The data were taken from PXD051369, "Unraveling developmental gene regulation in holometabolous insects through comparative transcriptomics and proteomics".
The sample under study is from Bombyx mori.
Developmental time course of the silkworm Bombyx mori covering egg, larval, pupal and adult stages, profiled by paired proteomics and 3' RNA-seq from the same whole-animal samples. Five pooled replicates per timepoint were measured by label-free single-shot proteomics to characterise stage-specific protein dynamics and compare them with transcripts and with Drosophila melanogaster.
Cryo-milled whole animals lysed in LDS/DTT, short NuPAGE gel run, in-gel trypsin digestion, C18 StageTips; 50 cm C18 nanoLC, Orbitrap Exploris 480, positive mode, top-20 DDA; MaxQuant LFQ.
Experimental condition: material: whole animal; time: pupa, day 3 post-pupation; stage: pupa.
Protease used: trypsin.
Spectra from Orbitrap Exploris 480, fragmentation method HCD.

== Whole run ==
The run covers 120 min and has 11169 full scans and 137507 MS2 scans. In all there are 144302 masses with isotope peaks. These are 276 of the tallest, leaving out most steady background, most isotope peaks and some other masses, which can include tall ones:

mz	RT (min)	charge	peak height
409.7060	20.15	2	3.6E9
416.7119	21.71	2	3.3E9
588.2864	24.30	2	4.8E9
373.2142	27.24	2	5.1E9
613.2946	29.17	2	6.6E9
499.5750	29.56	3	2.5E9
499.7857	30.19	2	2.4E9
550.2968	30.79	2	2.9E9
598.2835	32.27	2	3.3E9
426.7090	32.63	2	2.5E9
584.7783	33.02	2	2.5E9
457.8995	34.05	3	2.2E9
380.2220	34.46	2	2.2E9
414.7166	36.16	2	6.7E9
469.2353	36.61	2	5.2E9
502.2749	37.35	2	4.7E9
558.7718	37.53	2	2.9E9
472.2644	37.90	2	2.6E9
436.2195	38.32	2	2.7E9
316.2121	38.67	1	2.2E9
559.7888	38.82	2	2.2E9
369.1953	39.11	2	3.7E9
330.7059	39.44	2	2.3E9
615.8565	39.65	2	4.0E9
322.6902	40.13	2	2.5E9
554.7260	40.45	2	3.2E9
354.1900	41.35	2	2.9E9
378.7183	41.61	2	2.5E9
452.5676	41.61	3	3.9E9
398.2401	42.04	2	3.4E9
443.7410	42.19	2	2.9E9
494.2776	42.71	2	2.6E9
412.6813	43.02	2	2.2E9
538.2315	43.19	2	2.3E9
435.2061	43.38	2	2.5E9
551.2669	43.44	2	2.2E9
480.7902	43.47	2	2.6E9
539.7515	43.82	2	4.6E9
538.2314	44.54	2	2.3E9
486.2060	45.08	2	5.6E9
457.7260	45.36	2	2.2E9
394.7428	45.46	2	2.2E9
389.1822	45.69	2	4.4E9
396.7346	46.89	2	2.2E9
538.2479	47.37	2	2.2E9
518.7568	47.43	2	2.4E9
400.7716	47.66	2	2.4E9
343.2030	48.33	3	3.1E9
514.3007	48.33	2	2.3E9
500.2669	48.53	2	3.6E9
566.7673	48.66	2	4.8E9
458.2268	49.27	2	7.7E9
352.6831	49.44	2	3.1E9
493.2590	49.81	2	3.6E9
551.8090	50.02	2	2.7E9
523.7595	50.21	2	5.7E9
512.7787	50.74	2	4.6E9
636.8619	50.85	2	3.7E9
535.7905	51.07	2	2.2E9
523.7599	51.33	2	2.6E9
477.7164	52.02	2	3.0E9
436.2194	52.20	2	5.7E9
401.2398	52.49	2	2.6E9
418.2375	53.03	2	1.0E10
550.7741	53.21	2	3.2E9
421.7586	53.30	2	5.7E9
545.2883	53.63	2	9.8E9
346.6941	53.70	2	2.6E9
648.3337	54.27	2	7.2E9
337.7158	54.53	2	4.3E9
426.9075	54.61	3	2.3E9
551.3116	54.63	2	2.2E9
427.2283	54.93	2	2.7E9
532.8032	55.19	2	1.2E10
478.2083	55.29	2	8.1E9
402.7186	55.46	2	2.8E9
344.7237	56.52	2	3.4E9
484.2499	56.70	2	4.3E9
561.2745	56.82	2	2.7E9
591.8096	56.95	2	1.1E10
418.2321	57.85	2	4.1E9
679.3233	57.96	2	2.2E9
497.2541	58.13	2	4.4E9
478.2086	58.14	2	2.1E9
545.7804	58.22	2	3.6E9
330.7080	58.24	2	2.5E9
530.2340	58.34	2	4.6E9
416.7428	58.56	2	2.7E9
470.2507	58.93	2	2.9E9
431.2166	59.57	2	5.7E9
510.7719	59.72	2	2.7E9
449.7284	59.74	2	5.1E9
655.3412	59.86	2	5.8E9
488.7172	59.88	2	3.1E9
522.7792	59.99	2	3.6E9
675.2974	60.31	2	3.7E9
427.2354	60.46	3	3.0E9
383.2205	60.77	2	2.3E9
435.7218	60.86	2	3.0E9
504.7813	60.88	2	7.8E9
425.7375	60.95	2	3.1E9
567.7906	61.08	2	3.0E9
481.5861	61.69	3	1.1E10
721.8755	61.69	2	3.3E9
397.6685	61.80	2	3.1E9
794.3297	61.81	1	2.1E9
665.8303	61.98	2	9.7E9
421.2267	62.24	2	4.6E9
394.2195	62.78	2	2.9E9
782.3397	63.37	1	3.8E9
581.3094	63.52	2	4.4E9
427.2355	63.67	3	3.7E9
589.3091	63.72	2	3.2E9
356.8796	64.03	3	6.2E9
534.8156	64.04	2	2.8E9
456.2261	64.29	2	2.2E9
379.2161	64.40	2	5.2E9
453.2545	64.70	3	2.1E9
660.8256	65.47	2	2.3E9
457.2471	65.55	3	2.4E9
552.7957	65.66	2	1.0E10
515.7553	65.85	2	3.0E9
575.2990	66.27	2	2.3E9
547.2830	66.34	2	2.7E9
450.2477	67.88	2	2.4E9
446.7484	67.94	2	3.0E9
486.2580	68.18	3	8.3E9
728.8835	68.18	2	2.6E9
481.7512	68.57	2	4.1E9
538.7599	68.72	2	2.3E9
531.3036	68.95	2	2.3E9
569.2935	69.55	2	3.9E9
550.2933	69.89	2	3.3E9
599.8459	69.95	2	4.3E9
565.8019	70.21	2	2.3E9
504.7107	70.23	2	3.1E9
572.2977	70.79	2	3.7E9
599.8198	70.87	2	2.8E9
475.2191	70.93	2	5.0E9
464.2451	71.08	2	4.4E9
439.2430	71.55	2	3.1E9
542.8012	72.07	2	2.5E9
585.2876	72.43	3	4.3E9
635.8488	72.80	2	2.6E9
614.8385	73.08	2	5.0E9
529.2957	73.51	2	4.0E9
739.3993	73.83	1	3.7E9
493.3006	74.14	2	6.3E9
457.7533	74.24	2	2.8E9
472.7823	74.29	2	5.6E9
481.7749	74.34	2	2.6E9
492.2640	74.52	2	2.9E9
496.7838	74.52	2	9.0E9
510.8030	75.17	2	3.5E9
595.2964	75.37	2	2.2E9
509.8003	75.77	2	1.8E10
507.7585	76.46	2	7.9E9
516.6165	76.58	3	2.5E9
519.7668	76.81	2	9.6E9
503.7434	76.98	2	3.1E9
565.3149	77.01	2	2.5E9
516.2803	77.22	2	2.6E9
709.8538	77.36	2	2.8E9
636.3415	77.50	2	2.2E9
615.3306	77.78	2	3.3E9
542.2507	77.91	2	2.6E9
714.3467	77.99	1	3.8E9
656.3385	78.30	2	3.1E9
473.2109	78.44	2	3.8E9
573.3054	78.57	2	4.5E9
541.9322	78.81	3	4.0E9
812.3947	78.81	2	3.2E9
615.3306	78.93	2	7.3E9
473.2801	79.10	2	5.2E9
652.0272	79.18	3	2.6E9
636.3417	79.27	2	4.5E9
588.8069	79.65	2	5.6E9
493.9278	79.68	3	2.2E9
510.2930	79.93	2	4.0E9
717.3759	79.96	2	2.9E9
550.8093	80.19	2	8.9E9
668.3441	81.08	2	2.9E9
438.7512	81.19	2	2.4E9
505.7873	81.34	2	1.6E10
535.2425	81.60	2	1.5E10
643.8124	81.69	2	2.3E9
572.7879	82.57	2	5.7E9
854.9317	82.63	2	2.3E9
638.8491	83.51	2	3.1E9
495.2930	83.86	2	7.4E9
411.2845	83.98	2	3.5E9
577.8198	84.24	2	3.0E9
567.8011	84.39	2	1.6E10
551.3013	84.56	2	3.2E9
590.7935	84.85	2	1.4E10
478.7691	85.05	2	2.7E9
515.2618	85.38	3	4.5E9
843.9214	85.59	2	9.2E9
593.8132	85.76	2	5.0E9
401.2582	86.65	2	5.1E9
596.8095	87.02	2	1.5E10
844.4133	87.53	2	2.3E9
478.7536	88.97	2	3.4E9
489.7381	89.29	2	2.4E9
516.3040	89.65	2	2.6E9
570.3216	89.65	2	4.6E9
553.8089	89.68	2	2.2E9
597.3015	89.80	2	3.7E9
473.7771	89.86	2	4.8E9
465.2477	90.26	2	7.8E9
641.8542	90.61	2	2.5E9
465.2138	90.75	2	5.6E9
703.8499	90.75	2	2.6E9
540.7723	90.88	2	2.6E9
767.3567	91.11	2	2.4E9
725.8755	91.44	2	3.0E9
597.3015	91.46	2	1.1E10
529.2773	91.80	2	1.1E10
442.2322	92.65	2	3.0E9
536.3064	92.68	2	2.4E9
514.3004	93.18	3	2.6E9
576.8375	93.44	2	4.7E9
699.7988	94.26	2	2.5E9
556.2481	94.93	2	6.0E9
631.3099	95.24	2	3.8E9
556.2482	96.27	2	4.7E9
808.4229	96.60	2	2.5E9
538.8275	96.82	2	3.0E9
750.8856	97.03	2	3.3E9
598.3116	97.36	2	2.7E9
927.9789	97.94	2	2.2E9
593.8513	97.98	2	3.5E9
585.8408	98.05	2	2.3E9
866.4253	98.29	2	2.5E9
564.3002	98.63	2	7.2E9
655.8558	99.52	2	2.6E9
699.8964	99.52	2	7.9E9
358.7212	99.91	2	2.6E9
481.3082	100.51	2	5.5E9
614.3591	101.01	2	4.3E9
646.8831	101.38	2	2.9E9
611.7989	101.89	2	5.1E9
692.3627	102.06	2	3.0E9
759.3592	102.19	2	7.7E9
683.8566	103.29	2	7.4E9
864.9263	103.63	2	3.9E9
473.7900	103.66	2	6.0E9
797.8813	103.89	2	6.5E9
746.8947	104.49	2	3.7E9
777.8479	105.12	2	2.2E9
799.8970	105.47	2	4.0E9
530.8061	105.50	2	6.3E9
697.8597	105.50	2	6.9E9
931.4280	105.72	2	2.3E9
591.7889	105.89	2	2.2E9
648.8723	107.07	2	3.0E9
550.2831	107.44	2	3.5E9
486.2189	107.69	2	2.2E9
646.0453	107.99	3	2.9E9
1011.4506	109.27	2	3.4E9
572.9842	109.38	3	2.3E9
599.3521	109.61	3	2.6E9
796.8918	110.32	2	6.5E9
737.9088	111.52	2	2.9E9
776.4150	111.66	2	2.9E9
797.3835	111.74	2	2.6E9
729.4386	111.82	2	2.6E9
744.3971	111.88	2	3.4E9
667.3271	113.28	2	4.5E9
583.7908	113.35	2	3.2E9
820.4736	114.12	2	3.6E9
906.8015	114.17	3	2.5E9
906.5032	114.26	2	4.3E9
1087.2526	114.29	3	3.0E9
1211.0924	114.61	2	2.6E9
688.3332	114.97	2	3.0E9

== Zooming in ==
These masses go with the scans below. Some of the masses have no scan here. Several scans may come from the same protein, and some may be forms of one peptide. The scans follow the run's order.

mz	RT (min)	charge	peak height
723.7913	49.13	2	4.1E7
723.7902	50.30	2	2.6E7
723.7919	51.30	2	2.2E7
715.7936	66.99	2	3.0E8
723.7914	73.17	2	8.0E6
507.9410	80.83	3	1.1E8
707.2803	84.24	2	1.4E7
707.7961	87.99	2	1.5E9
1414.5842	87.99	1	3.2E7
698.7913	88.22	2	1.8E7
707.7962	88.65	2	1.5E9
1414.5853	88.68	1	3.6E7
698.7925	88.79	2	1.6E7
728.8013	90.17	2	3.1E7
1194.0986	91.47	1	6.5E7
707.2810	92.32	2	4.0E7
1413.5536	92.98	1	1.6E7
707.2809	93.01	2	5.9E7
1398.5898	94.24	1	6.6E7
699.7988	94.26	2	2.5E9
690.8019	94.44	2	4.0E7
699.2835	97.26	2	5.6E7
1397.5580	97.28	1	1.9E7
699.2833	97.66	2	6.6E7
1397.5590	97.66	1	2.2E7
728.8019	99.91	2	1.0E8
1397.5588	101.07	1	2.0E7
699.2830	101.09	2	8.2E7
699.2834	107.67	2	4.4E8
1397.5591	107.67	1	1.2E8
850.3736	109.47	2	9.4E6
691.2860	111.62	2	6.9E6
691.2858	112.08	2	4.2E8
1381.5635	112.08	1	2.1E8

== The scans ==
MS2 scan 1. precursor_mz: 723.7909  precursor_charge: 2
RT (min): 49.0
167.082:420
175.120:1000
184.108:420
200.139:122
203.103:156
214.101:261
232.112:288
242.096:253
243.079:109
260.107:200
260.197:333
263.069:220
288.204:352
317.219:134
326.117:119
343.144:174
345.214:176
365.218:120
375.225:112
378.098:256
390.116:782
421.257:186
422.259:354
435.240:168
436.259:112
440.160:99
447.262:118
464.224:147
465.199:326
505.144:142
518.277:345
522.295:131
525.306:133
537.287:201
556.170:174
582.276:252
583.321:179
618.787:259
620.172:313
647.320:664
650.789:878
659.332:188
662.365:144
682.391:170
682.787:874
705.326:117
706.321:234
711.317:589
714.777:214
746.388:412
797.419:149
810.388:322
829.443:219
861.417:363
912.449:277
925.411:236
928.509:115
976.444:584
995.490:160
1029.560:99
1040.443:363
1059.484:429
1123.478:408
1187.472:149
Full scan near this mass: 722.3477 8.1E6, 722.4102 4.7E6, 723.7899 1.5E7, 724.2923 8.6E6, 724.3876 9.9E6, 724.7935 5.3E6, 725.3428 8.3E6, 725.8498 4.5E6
Putative peptide: QMM(+15.99)DDVEMM(+31.99)IR [45%] / QMM(+15.99)DDVEM(+31.99)MIR [45%]
Localization is not certain.
Source protein: Sex-specific storage-protein 1 (SP1, P09179)
Labelled peaks under the best match:
175.120 y_1
232.112 a_2
242.096 b_2-H2O
243.079 b_2-NH3
260.107 b_2
288.204 y_2
343.144 b_3-CH4SO
378.098 int M(+15.99)DD
390.116 b_3-NH3
505.144 b_4-NH3
582.276 y_4
620.172 b_5-NH3
711.317 y_5
810.388 y_6
925.411 y_7
1040.443 y_8
1123.478 y_9-CH4SO
1187.472 y_9

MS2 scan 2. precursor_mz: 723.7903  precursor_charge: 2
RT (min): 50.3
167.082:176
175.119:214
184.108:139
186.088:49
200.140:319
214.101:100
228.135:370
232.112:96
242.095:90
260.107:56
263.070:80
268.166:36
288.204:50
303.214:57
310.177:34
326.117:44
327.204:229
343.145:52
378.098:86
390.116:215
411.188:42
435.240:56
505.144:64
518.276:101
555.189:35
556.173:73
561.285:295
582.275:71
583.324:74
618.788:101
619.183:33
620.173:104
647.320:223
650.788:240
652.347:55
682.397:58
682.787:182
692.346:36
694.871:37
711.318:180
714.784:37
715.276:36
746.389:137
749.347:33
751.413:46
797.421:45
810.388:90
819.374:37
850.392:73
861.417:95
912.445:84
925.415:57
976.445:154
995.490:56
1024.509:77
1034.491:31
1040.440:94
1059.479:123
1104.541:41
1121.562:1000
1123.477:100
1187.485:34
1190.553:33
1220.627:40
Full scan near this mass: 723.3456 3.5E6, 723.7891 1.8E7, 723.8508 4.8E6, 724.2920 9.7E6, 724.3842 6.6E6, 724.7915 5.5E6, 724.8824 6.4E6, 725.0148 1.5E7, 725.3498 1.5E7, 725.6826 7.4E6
Putative peptide: QMM(+15.99)DDVEM(+31.99)MIR [45%] / QMM(+15.99)DDVEMM(+31.99)IR [45%]
Localization is not certain.
Source protein: Sex-specific storage-protein 1 (SP1, P09179)
Labelled peaks under the best match:
175.119 y_1
232.112 a_2
242.095 b_2-H2O
260.107 b_2
288.204 y_2
343.145 b_3-CH4SO
378.098 int M(+15.99)DD
390.116 b_3-NH3
505.144 b_4-NH3
582.275 y_4
619.183 b_5-H2O
620.173 b_5-NH3
711.318 y_5
714.784 p-H2O²⁺
715.276 p-NH3²⁺
810.388 y_6
925.415 y_7
1040.440 y_8
1123.477 y_9-CH4SO
1187.485 y_9

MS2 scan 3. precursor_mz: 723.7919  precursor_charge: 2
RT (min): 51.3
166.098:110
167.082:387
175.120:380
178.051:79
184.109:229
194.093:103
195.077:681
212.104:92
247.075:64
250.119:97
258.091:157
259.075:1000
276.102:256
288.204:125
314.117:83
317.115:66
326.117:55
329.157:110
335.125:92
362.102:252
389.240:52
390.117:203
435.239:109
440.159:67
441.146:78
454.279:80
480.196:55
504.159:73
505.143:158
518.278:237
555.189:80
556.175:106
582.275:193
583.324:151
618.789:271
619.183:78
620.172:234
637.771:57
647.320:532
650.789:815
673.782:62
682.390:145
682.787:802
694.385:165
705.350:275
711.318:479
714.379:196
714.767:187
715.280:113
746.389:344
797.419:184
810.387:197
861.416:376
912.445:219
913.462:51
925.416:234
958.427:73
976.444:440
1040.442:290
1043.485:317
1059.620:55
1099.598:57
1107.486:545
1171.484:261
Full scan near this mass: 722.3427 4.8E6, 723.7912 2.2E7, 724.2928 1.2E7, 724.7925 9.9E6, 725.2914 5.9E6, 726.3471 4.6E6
Putative peptide: QM(+15.99)MDDVEMM(+31.99)IR [50%] / QM(+15.99)MDDVEM(+31.99)MIR [40%]
Localization is not certain.
Source protein: Sex-specific storage-protein 1 (SP1, P09179)
Labelled peaks under the best match:
175.120 y_1
212.104 b_2-CH4SO
258.091 b_2-H2O
259.075 b_2-NH3
276.102 b_2
288.204 y_2
362.102 int MDD
390.117 b_3-NH3
504.159 b_4-H2O
505.143 b_4-NH3
582.275 y_4
619.183 b_5-H2O
620.172 b_5-NH3
711.318 y_5
715.280 p-NH3²⁺
810.387 y_6
925.416 y_7
1040.442 y_8
1171.484 y_9

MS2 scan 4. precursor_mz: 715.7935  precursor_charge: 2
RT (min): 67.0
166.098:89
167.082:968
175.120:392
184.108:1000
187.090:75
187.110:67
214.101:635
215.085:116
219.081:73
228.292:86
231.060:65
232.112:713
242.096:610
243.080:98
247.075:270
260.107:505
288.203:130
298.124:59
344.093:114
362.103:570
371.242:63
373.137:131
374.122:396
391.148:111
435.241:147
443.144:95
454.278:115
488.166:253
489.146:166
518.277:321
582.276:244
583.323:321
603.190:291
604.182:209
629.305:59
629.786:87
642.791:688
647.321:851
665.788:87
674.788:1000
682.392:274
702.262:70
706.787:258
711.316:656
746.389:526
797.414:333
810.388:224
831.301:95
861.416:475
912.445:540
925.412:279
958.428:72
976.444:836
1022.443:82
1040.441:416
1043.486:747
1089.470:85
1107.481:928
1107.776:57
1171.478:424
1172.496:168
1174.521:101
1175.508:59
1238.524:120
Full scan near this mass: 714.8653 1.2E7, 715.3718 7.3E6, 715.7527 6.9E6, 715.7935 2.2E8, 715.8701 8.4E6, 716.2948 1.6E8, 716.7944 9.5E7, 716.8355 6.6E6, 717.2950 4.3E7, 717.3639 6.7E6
Putative peptide: QMMDDVEM(+15.99)M(+15.99)IR [99%]
Source protein: Sex-specific storage-protein 1 (SP1, P09179)
Labelled peaks:
175.120 y_1
232.112 a_2
242.096 b_2-H2O
243.080 b_2-NH3
260.107 b_2
288.203 y_2
362.103 int MDD
371.242 y_3-CH4SO
373.137 b_3-H2O
374.122 b_3-NH3
391.148 b_3
435.241 y_3
488.166 b_4-H2O
489.146 b_4-NH3
518.277 y_4-CH4SO
582.276 y_4
603.190 b_5-H2O
604.182 b_5-NH3
647.321 y_5-CH4SO
702.262 b_6-H2O
706.787 p-H2O²⁺
711.316 y_5
746.389 y_6-CH4SO
810.388 y_6
831.301 b_7-H2O
861.416 y_7-CH4SO
925.412 y_7
976.444 y_8-CH4SO
1040.441 y_8
1107.481 y_9-CH4SO
1171.478 y_9
1238.524 y_10-CH4SO

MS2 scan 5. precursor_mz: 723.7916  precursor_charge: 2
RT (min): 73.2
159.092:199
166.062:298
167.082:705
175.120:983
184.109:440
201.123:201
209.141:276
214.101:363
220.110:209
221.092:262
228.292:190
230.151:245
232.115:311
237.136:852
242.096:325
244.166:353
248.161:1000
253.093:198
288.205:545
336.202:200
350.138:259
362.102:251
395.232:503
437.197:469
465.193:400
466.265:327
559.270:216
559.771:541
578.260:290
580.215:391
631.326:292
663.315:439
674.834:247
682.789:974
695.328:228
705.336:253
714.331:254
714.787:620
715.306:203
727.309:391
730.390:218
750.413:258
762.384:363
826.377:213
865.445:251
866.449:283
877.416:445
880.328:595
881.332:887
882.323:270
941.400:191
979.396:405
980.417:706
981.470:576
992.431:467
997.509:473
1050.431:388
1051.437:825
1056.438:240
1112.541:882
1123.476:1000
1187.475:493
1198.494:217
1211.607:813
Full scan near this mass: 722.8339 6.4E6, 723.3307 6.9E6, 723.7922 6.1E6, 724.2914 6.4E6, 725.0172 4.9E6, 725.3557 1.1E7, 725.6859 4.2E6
Putative peptide: not identified

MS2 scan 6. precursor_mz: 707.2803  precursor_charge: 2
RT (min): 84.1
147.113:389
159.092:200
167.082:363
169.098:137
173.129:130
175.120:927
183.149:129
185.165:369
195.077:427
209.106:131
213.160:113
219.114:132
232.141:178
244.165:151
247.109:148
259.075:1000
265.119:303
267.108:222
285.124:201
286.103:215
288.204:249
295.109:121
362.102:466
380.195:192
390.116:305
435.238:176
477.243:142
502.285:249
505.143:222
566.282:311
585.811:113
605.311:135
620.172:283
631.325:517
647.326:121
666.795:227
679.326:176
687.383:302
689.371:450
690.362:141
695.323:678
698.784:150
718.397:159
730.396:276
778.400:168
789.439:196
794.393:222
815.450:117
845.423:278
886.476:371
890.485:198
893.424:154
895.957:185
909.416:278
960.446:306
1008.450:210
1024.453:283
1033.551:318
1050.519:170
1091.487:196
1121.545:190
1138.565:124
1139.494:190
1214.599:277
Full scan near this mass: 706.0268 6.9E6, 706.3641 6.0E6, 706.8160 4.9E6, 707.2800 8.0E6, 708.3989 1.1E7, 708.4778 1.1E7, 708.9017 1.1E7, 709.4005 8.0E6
Compared with scan 4, this peptide measures about 17.03 Da lighter. Recurring here: scan 4's y_1, y_2 and y_3.
Putative peptide: (-17.03)-QM(+15.99)MDDVEMM(+15.99)IR [75%] / (-17.03)-QMM(+15.99)DDVEMM(+15.99)IR [15%] / (-17.03)-QM(+15.99)MDDVEM(+15.99)MIR [5%]
Localization is not certain.
Source protein: Sex-specific storage-protein 1 (SP1, P09179)
Labelled peaks under the best match:
175.120 y_1
195.077 b_2-CH4SO
259.075 b_2
288.204 y_2
362.102 int MDD
390.116 b_3
435.238 y_3
502.285 y_4-CH4SO
505.143 b_4
566.282 y_4
620.172 b_5
631.325 y_5-CH4SO
695.323 y_5
730.396 y_6-CH4SO
794.393 y_6
845.423 y_7-CH4SO
909.416 y_7
960.446 y_8-CH4SO
1024.453 y_8
1091.487 y_9-CH4SO

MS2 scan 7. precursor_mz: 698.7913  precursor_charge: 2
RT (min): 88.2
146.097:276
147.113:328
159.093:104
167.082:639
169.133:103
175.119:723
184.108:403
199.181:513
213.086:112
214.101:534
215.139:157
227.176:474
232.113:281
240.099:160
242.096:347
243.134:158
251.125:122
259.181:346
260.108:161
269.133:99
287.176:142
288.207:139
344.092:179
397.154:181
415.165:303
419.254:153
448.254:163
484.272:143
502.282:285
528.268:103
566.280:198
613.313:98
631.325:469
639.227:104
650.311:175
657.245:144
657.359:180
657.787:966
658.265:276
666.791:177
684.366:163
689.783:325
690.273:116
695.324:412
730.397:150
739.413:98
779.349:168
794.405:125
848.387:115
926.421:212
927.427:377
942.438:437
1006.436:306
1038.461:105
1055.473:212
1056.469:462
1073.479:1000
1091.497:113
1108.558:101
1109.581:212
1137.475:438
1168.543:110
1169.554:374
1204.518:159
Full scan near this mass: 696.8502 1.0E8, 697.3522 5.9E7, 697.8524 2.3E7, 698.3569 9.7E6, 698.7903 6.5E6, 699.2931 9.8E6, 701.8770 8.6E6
Putative peptide: QMMD(-18.01)DVEMM(+15.99)IR [30%] / QMMD(-18.01)DVEM(+15.99)MIR [30%] / QMMDD(-18.01)VEM(+15.99)MIR [30%]
Localization is not certain.
Source protein: Sex-specific storage-protein 1 (SP1, P09179)
Labelled peaks under the best match:
175.119 y_1
232.113 a_2
242.096 b_2-H2O
260.108 b_2
288.207 y_2
344.092 int MD(-18.01)D
502.282 y_4-CH4SO
566.280 y_4
631.325 y_5-CH4SO
666.791 p-CH4SO²⁺
689.783 p-H2O²⁺
690.273 p-NH3²⁺
695.324 y_5
730.397 y_6-CH4SO
942.438 y_8-CH4SO
1006.436 y_8
1073.479 y_9-CH4SO
1137.475 y_9
1204.518 y_10-CH4SO

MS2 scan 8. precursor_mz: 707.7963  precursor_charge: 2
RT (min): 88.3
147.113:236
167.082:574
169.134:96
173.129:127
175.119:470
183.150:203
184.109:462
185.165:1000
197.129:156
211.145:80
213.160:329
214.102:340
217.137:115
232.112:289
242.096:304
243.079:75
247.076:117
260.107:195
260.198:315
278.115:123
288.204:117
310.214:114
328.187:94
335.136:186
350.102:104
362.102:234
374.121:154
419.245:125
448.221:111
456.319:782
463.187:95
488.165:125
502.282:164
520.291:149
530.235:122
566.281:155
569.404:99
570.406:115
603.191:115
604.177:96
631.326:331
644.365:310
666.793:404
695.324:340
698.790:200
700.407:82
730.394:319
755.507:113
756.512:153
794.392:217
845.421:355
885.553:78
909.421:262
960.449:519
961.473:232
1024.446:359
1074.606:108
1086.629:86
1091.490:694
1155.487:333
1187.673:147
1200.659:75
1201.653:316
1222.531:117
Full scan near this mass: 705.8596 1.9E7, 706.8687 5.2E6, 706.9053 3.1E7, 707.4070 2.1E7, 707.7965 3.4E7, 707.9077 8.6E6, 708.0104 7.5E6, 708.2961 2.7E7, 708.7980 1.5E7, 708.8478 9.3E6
Compared with scan 4, the neutral mass is about 15.99 Da lighter. Recurring here: that scan's b_2, y_1 and y_2. Shifted by that mass: that scan's y_3 to 419.245, y_4 to 566.281, y_5 to 695.324, y_6 to 794.392, y_7 to 909.421.
Putative peptide: QMMDDVEM(+15.99)MIR [90%] / QMMDDVEMM(+15.99)IR [5%]
Localization is not certain.
Source protein: Sex-specific storage-protein 1 (SP1, P09179)
Labelled peaks under the best match:
175.119 y_1
232.112 a_2
242.096 b_2-H2O
243.079 b_2-NH3
260.107 b_2
288.204 y_2
362.102 int MDD
374.121 b_3-NH3
419.245 y_3
488.165 b_4-H2O
502.282 y_4-CH4SO
566.281 y_4
603.191 b_5-H2O
604.177 b_5-NH3
631.326 y_5-CH4SO
695.324 y_5
698.790 p-H2O²⁺
730.394 y_6-CH4SO
794.392 y_6
845.421 y_7-CH4SO
909.421 y_7
960.449 y_8-CH4SO
1024.446 y_8
1091.490 y_9-CH4SO
1155.487 y_9
1222.531 y_10-CH4SO
Probable co-eluting peptide: LVDSNESVIPVLK (2+), giving y_1 147.113, b_2 213.160, y_2 260.198, b_3 328.187, y_4 456.319, y_5 569.404, y_7 755.507

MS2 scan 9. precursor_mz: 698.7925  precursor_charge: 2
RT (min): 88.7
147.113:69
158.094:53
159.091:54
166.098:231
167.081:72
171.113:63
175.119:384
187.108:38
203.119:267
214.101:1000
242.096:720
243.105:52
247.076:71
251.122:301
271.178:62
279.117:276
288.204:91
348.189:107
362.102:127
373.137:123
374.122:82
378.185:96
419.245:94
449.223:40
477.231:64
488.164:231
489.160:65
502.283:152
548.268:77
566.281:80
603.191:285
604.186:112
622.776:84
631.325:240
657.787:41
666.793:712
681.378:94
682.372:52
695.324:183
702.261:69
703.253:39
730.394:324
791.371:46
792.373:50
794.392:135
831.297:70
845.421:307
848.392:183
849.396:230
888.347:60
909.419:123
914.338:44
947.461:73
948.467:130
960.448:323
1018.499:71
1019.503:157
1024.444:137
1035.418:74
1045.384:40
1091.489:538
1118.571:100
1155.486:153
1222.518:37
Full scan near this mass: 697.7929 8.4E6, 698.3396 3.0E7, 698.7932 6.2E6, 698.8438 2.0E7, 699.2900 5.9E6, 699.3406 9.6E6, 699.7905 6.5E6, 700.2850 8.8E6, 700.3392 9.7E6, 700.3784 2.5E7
Putative peptide: unassigned

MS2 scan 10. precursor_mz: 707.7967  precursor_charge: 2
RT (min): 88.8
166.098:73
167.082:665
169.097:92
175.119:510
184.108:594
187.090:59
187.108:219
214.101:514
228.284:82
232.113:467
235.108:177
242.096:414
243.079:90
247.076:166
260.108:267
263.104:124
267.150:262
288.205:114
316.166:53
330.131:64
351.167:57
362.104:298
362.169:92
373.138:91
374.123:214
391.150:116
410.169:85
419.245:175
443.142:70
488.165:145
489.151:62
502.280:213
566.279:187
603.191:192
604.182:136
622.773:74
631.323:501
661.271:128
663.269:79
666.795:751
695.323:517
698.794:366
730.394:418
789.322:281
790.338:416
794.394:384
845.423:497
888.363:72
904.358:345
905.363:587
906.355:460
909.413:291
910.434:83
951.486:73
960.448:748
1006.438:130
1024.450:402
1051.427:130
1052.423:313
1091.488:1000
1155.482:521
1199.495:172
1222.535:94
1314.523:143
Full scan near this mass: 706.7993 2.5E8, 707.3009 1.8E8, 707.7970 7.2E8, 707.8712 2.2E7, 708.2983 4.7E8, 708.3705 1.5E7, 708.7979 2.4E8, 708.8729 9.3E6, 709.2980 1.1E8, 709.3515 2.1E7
The same precursor as scan 8. Recurring here: scan 8's y_2, y_3, y_4, y_5, y_6, y_7, y_8 and y_9.
Putative peptide: QMMDDVEM(+15.99)MIR [90%] / QMMDDVEMM(+15.99)IR [5%]
Localization is not certain.
Source protein: Sex-specific storage-protein 1 (SP1, P09179)
Labelled peaks under the best match:
175.119 y_1
232.113 a_2
242.096 b_2-H2O
243.079 b_2-NH3
260.108 b_2
288.205 y_2
330.131 int DDV
362.104 int MDD
373.138 b_3-H2O
374.123 b_3-NH3
391.150 b_3
419.245 y_3
488.165 b_4-H2O
489.151 b_4-NH3
502.280 y_4-CH4SO
566.279 y_4
603.191 b_5-H2O
604.182 b_5-NH3
631.323 y_5-CH4SO
695.323 y_5
698.794 p-H2O²⁺
730.394 y_6-CH4SO
794.394 y_6
845.423 y_7-CH4SO
909.413 y_7
960.448 y_8-CH4SO
1006.438 y_8-H2O
1024.450 y_8
1091.488 y_9-CH4SO
1155.482 y_9
1222.535 y_10-CH4SO

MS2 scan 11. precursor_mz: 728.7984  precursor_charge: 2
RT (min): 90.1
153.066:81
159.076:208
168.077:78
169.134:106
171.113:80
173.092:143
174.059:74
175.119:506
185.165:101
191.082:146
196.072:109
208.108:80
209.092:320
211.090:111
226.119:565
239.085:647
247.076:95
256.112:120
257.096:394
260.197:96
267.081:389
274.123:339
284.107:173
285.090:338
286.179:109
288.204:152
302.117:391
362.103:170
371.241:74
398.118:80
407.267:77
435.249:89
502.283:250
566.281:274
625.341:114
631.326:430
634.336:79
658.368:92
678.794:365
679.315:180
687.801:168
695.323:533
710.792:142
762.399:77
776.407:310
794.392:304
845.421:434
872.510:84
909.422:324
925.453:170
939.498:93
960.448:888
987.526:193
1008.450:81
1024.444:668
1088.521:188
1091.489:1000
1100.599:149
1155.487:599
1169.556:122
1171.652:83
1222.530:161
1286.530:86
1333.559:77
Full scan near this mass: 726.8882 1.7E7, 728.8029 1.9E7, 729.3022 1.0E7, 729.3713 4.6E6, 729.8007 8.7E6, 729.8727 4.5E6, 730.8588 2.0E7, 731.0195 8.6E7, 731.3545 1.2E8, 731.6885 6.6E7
Putative peptide: (+42.01)-QMMDDVEMM(+15.99)IR [45%] / (+42.01)-QMMDDVEM(+15.99)MIR [35%]
Localization is not certain.
Source protein: Sex-specific storage-protein 1 (SP1, P09179), if the peptide is right
Labelled peaks under the best match:
175.119 y_1
274.123 a_2
284.107 b_2-H2O
285.090 b_2-NH3
288.204 y_2
302.117 b_2
362.103 int MDD
371.241 y_3-CH4SO
502.283 y_4-CH4SO
566.281 y_4
631.326 y_5-CH4SO
695.323 y_5
794.392 y_6
845.421 y_7-CH4SO
909.422 y_7
960.448 y_8-CH4SO
1024.444 y_8
1091.489 y_9-CH4SO
1155.487 y_9
1222.530 y_10-CH4SO
1286.530 y_10

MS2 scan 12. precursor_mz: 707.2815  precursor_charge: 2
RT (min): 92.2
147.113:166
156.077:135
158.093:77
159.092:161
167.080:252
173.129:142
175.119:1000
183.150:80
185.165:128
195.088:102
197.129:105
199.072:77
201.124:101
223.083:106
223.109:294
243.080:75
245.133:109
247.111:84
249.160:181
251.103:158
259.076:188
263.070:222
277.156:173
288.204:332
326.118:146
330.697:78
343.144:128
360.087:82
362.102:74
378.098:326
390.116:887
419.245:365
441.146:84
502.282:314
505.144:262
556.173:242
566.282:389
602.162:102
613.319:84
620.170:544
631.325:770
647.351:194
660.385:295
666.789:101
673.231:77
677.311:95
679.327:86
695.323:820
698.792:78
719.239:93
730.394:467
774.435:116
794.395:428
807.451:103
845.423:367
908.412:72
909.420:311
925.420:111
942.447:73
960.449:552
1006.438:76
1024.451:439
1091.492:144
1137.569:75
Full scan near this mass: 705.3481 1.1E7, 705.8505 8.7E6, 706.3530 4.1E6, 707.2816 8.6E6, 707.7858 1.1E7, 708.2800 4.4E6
Compared with scan 8, this peptide measures about 1.03 Da lighter. The peaks in common include scan 8's y_1, y_2, y_3, y_4, y_5, y_6, y_7 and y_8.
Putative peptide: (-17.03)-QMM(+15.99)DDVEM(+15.99)MIR [70%] / (-17.03)-QM(+15.99)MDDVEM(+15.99)MIR [20%] / (-17.03)-QMM(+15.99)DDVEMM(+15.99)IR [10%]
Localization is not certain.
Source protein: Sex-specific storage-protein 1 (SP1, P09179)
Labelled peaks under the best match:
158.093 y_1-NH3
175.119 y_1
243.080 b_2
245.133 int MI
263.070 int M(+15.99)D
288.204 y_2
326.118 b_3-CH4SO
378.098 int M(+15.99)DD
390.116 b_3
419.245 y_3
441.146 b_4-CH4SO
502.282 y_4-CH4SO
505.144 b_4
556.173 b_5-CH4SO
566.282 y_4
602.162 b_5-H2O
620.170 b_5
631.325 y_5-CH4SO
677.311 y_5-H2O
695.323 y_5
719.239 b_6
730.394 y_6-CH4SO
794.395 y_6
845.423 y_7-CH4SO
909.420 y_7
960.449 y_8-CH4SO
1006.438 y_8-H2O
1024.451 y_8

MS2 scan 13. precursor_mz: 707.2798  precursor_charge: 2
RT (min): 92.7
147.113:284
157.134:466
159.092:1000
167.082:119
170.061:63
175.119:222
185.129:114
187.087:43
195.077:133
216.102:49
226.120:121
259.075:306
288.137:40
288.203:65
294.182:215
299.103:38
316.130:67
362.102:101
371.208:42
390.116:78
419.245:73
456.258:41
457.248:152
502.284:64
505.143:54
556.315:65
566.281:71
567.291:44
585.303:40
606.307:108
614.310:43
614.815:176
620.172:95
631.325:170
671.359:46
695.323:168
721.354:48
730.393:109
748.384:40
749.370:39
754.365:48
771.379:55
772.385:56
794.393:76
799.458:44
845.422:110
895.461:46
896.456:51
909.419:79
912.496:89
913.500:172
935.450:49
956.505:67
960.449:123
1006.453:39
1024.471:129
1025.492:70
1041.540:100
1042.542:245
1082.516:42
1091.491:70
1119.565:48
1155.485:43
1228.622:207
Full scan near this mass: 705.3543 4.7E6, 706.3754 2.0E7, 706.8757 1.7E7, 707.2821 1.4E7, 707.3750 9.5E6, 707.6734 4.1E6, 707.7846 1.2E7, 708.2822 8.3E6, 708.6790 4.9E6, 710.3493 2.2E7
Relative to scan 8, this peptide measures about 1.03 Da lighter. Shared peaks include that scan's y_1, y_2, y_3, y_4, y_5, y_6, y_7 and y_9. Moved by the same mass: scan 8's b_2 to 259.075.
Putative peptide: (-17.03)-QM(+15.99)MDDVEM(+15.99)MIR [90%] / (-17.03)-QM(+15.99)MDDVEMM(+15.99)IR [5%]
Localization is not certain.
Source protein: Sex-specific storage-protein 1 (SP1, P09179)
Labelled peaks under the best match:
175.119 y_1
195.077 b_2-CH4SO
259.075 b_2
288.203 y_2
390.116 b_3
419.245 y_3
502.284 y_4-CH4SO
505.143 b_4
566.281 y_4
620.172 b_5
631.325 y_5-CH4SO
695.323 y_5
730.393 y_6-CH4SO
794.393 y_6
845.422 y_7-CH4SO
909.419 y_7
960.449 y_8-CH4SO
1091.491 y_9-CH4SO
1155.485 y_9

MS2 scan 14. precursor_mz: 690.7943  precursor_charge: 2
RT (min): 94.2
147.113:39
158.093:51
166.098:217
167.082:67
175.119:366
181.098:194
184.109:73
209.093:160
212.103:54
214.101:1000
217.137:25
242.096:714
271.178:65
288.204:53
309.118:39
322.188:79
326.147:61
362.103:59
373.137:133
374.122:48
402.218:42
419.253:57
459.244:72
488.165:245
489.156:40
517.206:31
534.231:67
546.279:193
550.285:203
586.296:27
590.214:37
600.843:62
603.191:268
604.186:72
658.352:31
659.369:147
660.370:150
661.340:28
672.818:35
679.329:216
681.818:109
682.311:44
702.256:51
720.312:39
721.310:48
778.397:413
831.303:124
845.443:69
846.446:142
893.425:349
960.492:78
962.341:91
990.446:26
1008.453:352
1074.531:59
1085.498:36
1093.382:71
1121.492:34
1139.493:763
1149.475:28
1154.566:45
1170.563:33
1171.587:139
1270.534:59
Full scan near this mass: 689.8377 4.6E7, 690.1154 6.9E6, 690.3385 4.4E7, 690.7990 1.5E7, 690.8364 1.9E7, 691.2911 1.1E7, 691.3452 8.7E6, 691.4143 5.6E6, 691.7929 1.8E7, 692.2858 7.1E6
Putative peptide: unknown

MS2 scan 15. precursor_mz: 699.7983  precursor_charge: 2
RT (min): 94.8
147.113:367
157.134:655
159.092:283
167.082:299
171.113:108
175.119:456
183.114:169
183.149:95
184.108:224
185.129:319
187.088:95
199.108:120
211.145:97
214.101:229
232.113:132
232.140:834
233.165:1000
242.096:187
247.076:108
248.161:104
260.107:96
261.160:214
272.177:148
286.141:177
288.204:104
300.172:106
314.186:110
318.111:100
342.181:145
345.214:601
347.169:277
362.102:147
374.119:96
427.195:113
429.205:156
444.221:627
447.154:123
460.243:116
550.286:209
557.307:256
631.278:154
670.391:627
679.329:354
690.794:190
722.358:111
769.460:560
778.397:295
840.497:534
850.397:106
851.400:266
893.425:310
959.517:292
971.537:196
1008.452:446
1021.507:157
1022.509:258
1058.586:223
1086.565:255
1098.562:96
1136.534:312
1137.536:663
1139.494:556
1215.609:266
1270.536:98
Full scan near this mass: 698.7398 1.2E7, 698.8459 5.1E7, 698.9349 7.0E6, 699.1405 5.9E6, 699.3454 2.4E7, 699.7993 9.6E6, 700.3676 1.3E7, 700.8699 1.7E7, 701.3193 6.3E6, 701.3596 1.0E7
Against scan 8, this peptide measures about 16.00 Da lighter. Recurring here: scan 8's b_2, y_1 and y_2. Shifted by that mass: that scan's y_4 to 550.286, y_5 to 679.329, y_6 to 778.397, y_7 to 893.425, y_8 to 1008.452.
Putative peptide: QMMDDVEMMIR [99%]
Source protein: Sex-specific storage-protein 1 (SP1, P09179)
Labelled peaks:
175.119 y_1
232.113 a_2
242.096 b_2-H2O
260.107 b_2
288.204 y_2
362.102 int MDD
374.119 b_3-NH3
550.286 y_4
679.329 y_5
690.794 p-H2O²⁺
778.397 y_6
893.425 y_7
1008.452 y_8
1139.494 y_9
1270.536 y_10

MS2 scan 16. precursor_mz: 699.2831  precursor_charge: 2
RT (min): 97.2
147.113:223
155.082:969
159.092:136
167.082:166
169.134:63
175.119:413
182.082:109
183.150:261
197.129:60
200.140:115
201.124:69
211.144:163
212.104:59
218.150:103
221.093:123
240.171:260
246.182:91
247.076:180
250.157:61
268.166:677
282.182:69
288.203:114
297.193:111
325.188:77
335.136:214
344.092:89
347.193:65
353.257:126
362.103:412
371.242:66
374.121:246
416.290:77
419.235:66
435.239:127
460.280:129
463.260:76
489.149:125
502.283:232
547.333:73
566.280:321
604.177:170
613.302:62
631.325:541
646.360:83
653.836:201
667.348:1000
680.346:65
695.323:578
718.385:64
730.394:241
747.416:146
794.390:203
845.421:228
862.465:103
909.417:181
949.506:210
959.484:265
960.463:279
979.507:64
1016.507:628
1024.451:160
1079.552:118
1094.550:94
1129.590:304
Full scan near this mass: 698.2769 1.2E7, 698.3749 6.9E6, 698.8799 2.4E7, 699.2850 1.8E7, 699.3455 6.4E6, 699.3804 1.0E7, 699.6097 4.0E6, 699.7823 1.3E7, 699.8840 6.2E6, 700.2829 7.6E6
Against scan 13, this peptide measures about 15.99 Da lighter. Recurring here: scan 13's y_1, y_2, y_4, y_5, y_6 and y_7. Moved by the same mass: scan 13's b_3 to 374.121, b_4 to 489.149, b_5 to 604.177.
Putative peptide: (-17.03)-QMMDDVEMM(+15.99)IR [95%] / (-17.03)-QMMDDVEM(+15.99)MIR [5%]
Localization is not certain.
Source protein: Sex-specific storage-protein 1 (SP1, P09179)
Labelled peaks under the best match:
175.119 y_1
288.203 y_2
362.103 int MDD
371.242 y_3-CH4SO
374.121 b_3
435.239 y_3
489.149 b_4
502.283 y_4-CH4SO
566.280 y_4
604.177 b_5
631.325 y_5-CH4SO
695.323 y_5
730.394 y_6-CH4SO
794.390 y_6
845.421 y_7-CH4SO
909.417 y_7
1024.451 y_8
Probable co-eluting peptide: GPIIGPDTWLEAK (2+), giving y_1 147.113, b_2 155.082, y_2 218.150, b_3 268.166, y_3 347.193, y_4 460.280, y_5 646.360, y_8 959.484, y_9 1016.507, y_10 1129.590

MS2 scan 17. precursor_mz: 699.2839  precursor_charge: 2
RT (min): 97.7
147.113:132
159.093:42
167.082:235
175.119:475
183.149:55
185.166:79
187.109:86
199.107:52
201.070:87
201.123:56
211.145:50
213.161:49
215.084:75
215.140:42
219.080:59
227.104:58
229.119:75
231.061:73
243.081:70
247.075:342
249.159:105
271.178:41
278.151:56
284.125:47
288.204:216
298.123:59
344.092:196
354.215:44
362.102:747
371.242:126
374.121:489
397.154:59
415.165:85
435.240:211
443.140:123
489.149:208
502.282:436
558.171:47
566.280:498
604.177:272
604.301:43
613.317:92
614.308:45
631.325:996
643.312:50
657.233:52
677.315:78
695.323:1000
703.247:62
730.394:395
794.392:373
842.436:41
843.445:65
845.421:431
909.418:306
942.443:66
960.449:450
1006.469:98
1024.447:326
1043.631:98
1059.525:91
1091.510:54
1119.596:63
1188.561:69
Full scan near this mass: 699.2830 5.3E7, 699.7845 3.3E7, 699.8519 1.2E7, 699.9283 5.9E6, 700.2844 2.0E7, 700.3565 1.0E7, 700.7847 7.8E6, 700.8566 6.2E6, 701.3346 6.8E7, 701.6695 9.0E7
The same precursor as scan 16. Shared peaks include that scan's y_1, y_2, y_3, y_4, y_5, y_6, y_7 and y_8.
Putative peptide: (-17.03)-QMMDDVEMM(+15.99)IR [95%]
Source protein: Sex-specific storage-protein 1 (SP1, P09179)
Labelled peaks:
175.119 y_1
201.123 int VE-CO
215.084 a_2
219.080 int MD-CO
229.119 int VE
231.061 int DD
243.081 b_2
247.075 int MD
271.178 y_2-NH3
288.204 y_2
362.102 int MDD
371.242 y_3-CH4SO
374.121 b_3
435.240 y_3
489.149 b_4
502.282 y_4-CH4SO
566.280 y_4
604.177 b_5
631.325 y_5-CH4SO
677.315 y_5-H2O
695.323 y_5
703.247 b_6
730.394 y_6-CH4SO
794.392 y_6
845.421 y_7-CH4SO
909.418 y_7
960.449 y_8-CH4SO
1024.447 y_8

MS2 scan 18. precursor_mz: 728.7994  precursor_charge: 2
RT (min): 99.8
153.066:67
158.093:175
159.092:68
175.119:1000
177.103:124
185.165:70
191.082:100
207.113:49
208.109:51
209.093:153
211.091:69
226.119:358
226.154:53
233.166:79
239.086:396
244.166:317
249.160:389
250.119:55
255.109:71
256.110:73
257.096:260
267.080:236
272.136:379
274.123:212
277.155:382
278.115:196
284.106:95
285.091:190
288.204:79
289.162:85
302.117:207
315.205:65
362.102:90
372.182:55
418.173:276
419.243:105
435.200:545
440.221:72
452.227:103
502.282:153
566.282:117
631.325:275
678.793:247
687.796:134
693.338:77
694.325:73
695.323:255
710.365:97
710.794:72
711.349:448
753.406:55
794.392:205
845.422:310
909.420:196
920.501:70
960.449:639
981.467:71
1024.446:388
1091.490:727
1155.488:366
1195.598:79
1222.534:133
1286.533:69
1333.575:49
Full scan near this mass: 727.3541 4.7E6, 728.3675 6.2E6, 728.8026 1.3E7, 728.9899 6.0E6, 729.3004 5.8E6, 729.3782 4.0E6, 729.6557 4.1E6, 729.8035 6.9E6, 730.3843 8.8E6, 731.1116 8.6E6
Against scan 10, this peptide measures about 42.01 Da heavier. Shared peaks include scan 10's y_2, y_3, y_4, y_5, y_6, y_7, y_8 and y_9. Shifted by that mass: that scan's b_2 to 302.117.
Putative peptide: (+42.01)-QMMDDVEM(+15.99)MIR [70%]
Source protein: Sex-specific storage-protein 1 (SP1, P09179), if the peptide is right
Labelled peaks:
158.093 y_1-NH3
175.119 y_1
274.123 a_2
284.106 b_2-H2O
285.091 b_2-NH3
288.204 y_2
302.117 b_2
362.102 int MDD
419.243 y_3
502.282 y_4-CH4SO
566.282 y_4
631.325 y_5-CH4SO
695.323 y_5
794.392 y_6
845.422 y_7-CH4SO
909.420 y_7
960.449 y_8-CH4SO
1024.446 y_8
1091.490 y_9-CH4SO
1155.488 y_9
1222.534 y_10-CH4SO
1286.533 y_10

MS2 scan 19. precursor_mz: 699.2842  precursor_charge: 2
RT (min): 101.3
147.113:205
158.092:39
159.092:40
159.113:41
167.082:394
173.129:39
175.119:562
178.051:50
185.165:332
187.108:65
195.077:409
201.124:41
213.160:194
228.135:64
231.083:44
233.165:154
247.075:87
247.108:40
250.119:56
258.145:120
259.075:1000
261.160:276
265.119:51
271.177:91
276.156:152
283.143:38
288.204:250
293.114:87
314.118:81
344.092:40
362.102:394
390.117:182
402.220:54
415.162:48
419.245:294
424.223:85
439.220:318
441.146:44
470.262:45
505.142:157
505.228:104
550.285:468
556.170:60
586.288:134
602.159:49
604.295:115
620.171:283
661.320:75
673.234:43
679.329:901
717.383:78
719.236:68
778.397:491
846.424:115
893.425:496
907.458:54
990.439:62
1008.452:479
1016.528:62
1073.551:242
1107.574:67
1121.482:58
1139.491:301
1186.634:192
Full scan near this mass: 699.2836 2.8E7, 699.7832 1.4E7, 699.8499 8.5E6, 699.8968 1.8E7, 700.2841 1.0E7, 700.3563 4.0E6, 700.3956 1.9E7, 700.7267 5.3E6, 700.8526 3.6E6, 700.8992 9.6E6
Compared with scan 13, this peptide measures about 15.99 Da lighter. Recurring here: that scan's b_2, b_3, b_4, b_5, y_1, y_2 and y_3. Moved by the same mass: scan 13's y_4 to 550.285, y_5 to 679.329, y_6 to 778.397, y_7 to 893.425, y_9 to 1139.491.
Putative peptide: (-17.03)-QM(+15.99)MDDVEMMIR [99%]
Source protein: Sex-specific storage-protein 1 (SP1, P09179)
Labelled peaks:
158.092 y_1-NH3
175.119 y_1
195.077 b_2-CH4SO
231.083 a_2
247.075 int MD
259.075 b_2
271.177 y_2-NH3
288.204 y_2
362.102 int MDD
390.117 b_3
402.220 y_3-NH3
419.245 y_3
441.146 b_4-CH4SO
505.142 b_4
550.285 y_4
556.170 b_5-CH4SO
602.159 b_5-H2O
620.171 b_5
661.320 y_5-H2O
679.329 y_5
719.236 b_6
778.397 y_6
893.425 y_7
990.439 y_8-H2O
1008.452 y_8
1121.482 y_9-H2O
1139.491 y_9
Probable co-eluting peptide: LVLGGLEIVGDDAK (2+), giving y_1 147.113, b_2 213.160, y_5 505.228, y_6 604.295, y_7 717.383, y_8 846.424, y_10 1016.528, y_11 1073.551, y_12 1186.634

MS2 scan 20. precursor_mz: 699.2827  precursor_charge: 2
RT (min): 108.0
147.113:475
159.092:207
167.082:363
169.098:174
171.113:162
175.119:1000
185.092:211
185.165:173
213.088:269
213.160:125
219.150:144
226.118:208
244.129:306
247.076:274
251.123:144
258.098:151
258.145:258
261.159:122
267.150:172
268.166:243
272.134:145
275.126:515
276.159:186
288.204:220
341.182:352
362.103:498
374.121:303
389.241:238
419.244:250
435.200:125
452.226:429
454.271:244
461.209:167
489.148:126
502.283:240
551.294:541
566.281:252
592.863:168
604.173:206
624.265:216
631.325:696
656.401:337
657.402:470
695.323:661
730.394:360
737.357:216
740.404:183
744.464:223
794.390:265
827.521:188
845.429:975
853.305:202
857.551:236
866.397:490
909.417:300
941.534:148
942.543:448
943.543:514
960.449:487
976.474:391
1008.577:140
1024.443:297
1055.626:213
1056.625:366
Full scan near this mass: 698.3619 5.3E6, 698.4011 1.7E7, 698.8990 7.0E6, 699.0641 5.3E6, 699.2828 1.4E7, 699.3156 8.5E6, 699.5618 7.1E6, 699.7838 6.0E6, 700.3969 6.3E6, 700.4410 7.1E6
Same precursor as scan 16, but 11 min later. A modification may sit on another residue here, which would move the fragments between the two sites. The peaks in common include scan 16's b_5, y_1, y_2, y_4, y_5, y_6, y_7 and y_8.
Putative peptide: (-17.03)-QMMDDVEM(+15.99)MIR [90%] / (-17.03)-QMMDDVEMM(+15.99)IR [10%]
Localization is not certain.
Source protein: Sex-specific storage-protein 1 (SP1, P09179)
Labelled peaks under the best match:
175.119 y_1
288.204 y_2
374.121 b_3
419.244 y_3
489.148 b_4
502.283 y_4-CH4SO
566.281 y_4
604.173 b_5
631.325 y_5-CH4SO
695.323 y_5
730.394 y_6-CH4SO
794.390 y_6
909.417 y_7
960.449 y_8-CH4SO
1024.443 y_8

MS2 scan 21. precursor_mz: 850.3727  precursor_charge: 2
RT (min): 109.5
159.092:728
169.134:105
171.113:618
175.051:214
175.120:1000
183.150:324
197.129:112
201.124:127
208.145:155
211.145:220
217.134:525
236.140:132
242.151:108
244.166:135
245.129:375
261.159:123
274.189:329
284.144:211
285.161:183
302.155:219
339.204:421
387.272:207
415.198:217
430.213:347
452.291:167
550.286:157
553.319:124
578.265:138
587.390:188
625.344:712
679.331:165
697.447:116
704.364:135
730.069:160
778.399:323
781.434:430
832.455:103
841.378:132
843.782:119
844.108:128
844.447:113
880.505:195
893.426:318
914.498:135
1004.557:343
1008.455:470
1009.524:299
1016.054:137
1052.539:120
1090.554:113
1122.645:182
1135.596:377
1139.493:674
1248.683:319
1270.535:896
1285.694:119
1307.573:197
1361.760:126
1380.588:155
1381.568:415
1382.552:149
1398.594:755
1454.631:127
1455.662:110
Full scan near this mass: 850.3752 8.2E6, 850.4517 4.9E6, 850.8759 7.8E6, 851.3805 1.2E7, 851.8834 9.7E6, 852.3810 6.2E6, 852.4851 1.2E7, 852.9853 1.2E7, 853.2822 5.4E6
Against scan 15, this peptide measures about 301.15 Da heavier. The peaks in common include that scan's y_1, y_4, y_5, y_6, y_7, y_8, y_9 and y_10.
Putative peptide: (+26.02)-M(+15.99)KQMMDDVEMMIR [60%]
Source protein: Sex-specific storage-protein 1 (SP1, P09179), if the peptide is right
Labelled peaks:
175.120 y_1
284.144 b_2-H2O
302.155 b_2
430.213 b_3
550.286 y_4
679.331 y_5
778.399 y_6
893.426 y_7
1008.455 y_8
1139.493 y_9
1270.535 y_10
1380.588 y_11-H2O
1381.568 y_11-NH3
1398.594 y_11

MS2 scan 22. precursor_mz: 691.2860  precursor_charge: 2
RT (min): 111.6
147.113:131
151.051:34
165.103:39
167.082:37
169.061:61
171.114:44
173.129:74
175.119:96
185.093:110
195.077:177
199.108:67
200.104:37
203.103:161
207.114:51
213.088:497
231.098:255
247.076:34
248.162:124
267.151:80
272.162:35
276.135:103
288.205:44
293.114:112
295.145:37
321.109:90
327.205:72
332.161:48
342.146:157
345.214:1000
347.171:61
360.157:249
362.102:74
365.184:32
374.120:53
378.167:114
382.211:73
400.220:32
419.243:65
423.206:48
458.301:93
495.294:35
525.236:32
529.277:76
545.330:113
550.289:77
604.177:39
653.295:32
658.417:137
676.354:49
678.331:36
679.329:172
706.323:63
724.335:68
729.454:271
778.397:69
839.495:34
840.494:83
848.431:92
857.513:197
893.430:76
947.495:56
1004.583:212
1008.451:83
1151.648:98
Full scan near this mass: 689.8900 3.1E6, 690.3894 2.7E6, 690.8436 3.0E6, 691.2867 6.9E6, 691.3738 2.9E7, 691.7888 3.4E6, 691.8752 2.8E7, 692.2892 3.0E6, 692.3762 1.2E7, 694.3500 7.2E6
Relative to scan 20, the neutral mass is about 15.99 Da lighter. Recurring here: that scan's b_3, b_5, y_1, y_2 and y_3. Shifted by that mass: scan 20's y_4 to 550.289, y_5 to 679.329, y_6 to 778.397, y_7 to 893.430, y_8 to 1008.451.
Putative peptide: (-17.03)-QMMDDVEMMIR [90%]
Source protein: Sex-specific storage-protein 1 (SP1, P09179)
Labelled peaks:
175.119 y_1
288.205 y_2
374.120 b_3
419.243 y_3
550.289 y_4
604.177 b_5
679.329 y_5
778.397 y_6
893.430 y_7
1008.451 y_8

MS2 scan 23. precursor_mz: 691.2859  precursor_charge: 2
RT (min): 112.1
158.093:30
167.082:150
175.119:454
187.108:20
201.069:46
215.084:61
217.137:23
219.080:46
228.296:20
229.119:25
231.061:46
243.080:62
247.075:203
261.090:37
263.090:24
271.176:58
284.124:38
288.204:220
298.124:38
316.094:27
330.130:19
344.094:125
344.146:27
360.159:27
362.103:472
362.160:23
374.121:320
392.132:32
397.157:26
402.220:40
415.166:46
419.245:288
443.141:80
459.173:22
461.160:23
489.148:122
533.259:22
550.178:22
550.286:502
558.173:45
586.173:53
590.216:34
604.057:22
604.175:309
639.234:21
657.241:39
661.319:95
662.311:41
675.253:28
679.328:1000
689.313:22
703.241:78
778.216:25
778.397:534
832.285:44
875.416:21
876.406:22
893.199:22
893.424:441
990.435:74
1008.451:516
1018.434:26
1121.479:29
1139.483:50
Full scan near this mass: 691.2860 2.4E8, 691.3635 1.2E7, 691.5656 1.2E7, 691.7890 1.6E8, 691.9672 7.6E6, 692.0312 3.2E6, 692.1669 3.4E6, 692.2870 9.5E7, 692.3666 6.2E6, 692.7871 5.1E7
The same precursor as scan 22. The peaks in common include that scan's y_1, y_2, y_3, y_4, y_5, y_6, y_7 and y_8.
Putative peptide: (-17.03)-QMMDDVEMMIR [99%]
Source protein: Sex-specific storage-protein 1 (SP1, P09179)
Labelled peaks:
158.093 y_1-NH3
175.119 y_1
215.084 a_2
219.080 int MD-CO
229.119 int VE
231.061 int DD
243.080 b_2
247.075 int MD
261.090 int EM
263.090 int MM
271.176 y_2-NH3
288.204 y_2
330.130 int DDV
344.146 int DVE
360.159 int VEM
362.103 int MDD
374.121 b_3
392.132 int EMM
402.220 y_3-NH3
419.245 y_3
459.173 int DDVE
489.148 b_4
533.259 y_4-NH3
550.286 y_4
604.175 b_5
661.319 y_5-H2O
675.253 a_6
679.328 y_5
703.241 b_6
778.397 y_6
832.285 b_7
875.416 y_7-H2O
893.424 y_7
990.435 y_8-H2O
1008.451 y_8
1121.479 y_9-H2O
1139.483 y_9

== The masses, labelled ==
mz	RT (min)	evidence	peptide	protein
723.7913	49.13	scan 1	QMM(+15.99)DDVEMM(+31.99)IR (site uncertain)	SP1
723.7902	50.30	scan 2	QMM(+15.99)DDVEM(+31.99)MIR (site uncertain)	SP1
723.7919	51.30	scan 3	QM(+15.99)MDDVEMM(+31.99)IR (site uncertain)	SP1
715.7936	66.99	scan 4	QMMDDVEM(+15.99)M(+15.99)IR	SP1
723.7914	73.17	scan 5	unknown	-
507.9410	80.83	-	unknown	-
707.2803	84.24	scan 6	(-17.03)-QM(+15.99)MDDVEMM(+15.99)IR (site uncertain)	SP1
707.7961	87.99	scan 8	QMMDDVEM(+15.99)MIR (site uncertain)	SP1
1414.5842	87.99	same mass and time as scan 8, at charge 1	QMMDDVEM(+15.99)MIR (site uncertain)	SP1
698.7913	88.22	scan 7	QMMD(-18.01)DVEMM(+15.99)IR (site uncertain)	SP1
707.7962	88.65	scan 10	QMMDDVEM(+15.99)MIR (site uncertain)	SP1
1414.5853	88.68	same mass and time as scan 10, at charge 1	QMMDDVEM(+15.99)MIR (site uncertain)	SP1
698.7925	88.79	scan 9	unknown	-
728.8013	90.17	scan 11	(+42.01)-QMMDDVEMM(+15.99)IR (only a guess)	SP1, if the peptide is right
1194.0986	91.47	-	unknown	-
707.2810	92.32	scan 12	(-17.03)-QMM(+15.99)DDVEM(+15.99)MIR (site uncertain)	SP1
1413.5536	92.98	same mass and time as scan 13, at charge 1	(-17.03)-QM(+15.99)MDDVEM(+15.99)MIR (site uncertain)	SP1
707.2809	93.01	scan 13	(-17.03)-QM(+15.99)MDDVEM(+15.99)MIR (site uncertain)	SP1
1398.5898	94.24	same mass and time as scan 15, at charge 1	QMMDDVEMMIR	SP1
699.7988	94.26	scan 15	QMMDDVEMMIR	SP1
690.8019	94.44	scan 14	unknown	-
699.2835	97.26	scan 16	(-17.03)-QMMDDVEMM(+15.99)IR (site uncertain)	SP1
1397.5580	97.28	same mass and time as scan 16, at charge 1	(-17.03)-QMMDDVEMM(+15.99)IR (site uncertain)	SP1
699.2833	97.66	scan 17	(-17.03)-QMMDDVEMM(+15.99)IR	SP1
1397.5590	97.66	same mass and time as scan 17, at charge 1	(-17.03)-QMMDDVEMM(+15.99)IR	SP1
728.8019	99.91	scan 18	(+42.01)-QMMDDVEM(+15.99)MIR (uncertain)	SP1, if the peptide is right
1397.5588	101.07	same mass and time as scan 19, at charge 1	(-17.03)-QM(+15.99)MDDVEMMIR	SP1
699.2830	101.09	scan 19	(-17.03)-QM(+15.99)MDDVEMMIR	SP1
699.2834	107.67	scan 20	(-17.03)-QMMDDVEM(+15.99)MIR (site uncertain)	SP1
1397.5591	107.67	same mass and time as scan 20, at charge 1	(-17.03)-QMMDDVEM(+15.99)MIR (site uncertain)	SP1
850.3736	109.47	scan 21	(+26.02)-M(+15.99)KQMMDDVEMMIR (uncertain)	SP1, if the peptide is right
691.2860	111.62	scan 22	(-17.03)-QMMDDVEMMIR	SP1
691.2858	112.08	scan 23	(-17.03)-QMMDDVEMMIR	SP1
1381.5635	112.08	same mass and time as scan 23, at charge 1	(-17.03)-QMMDDVEMMIR	SP1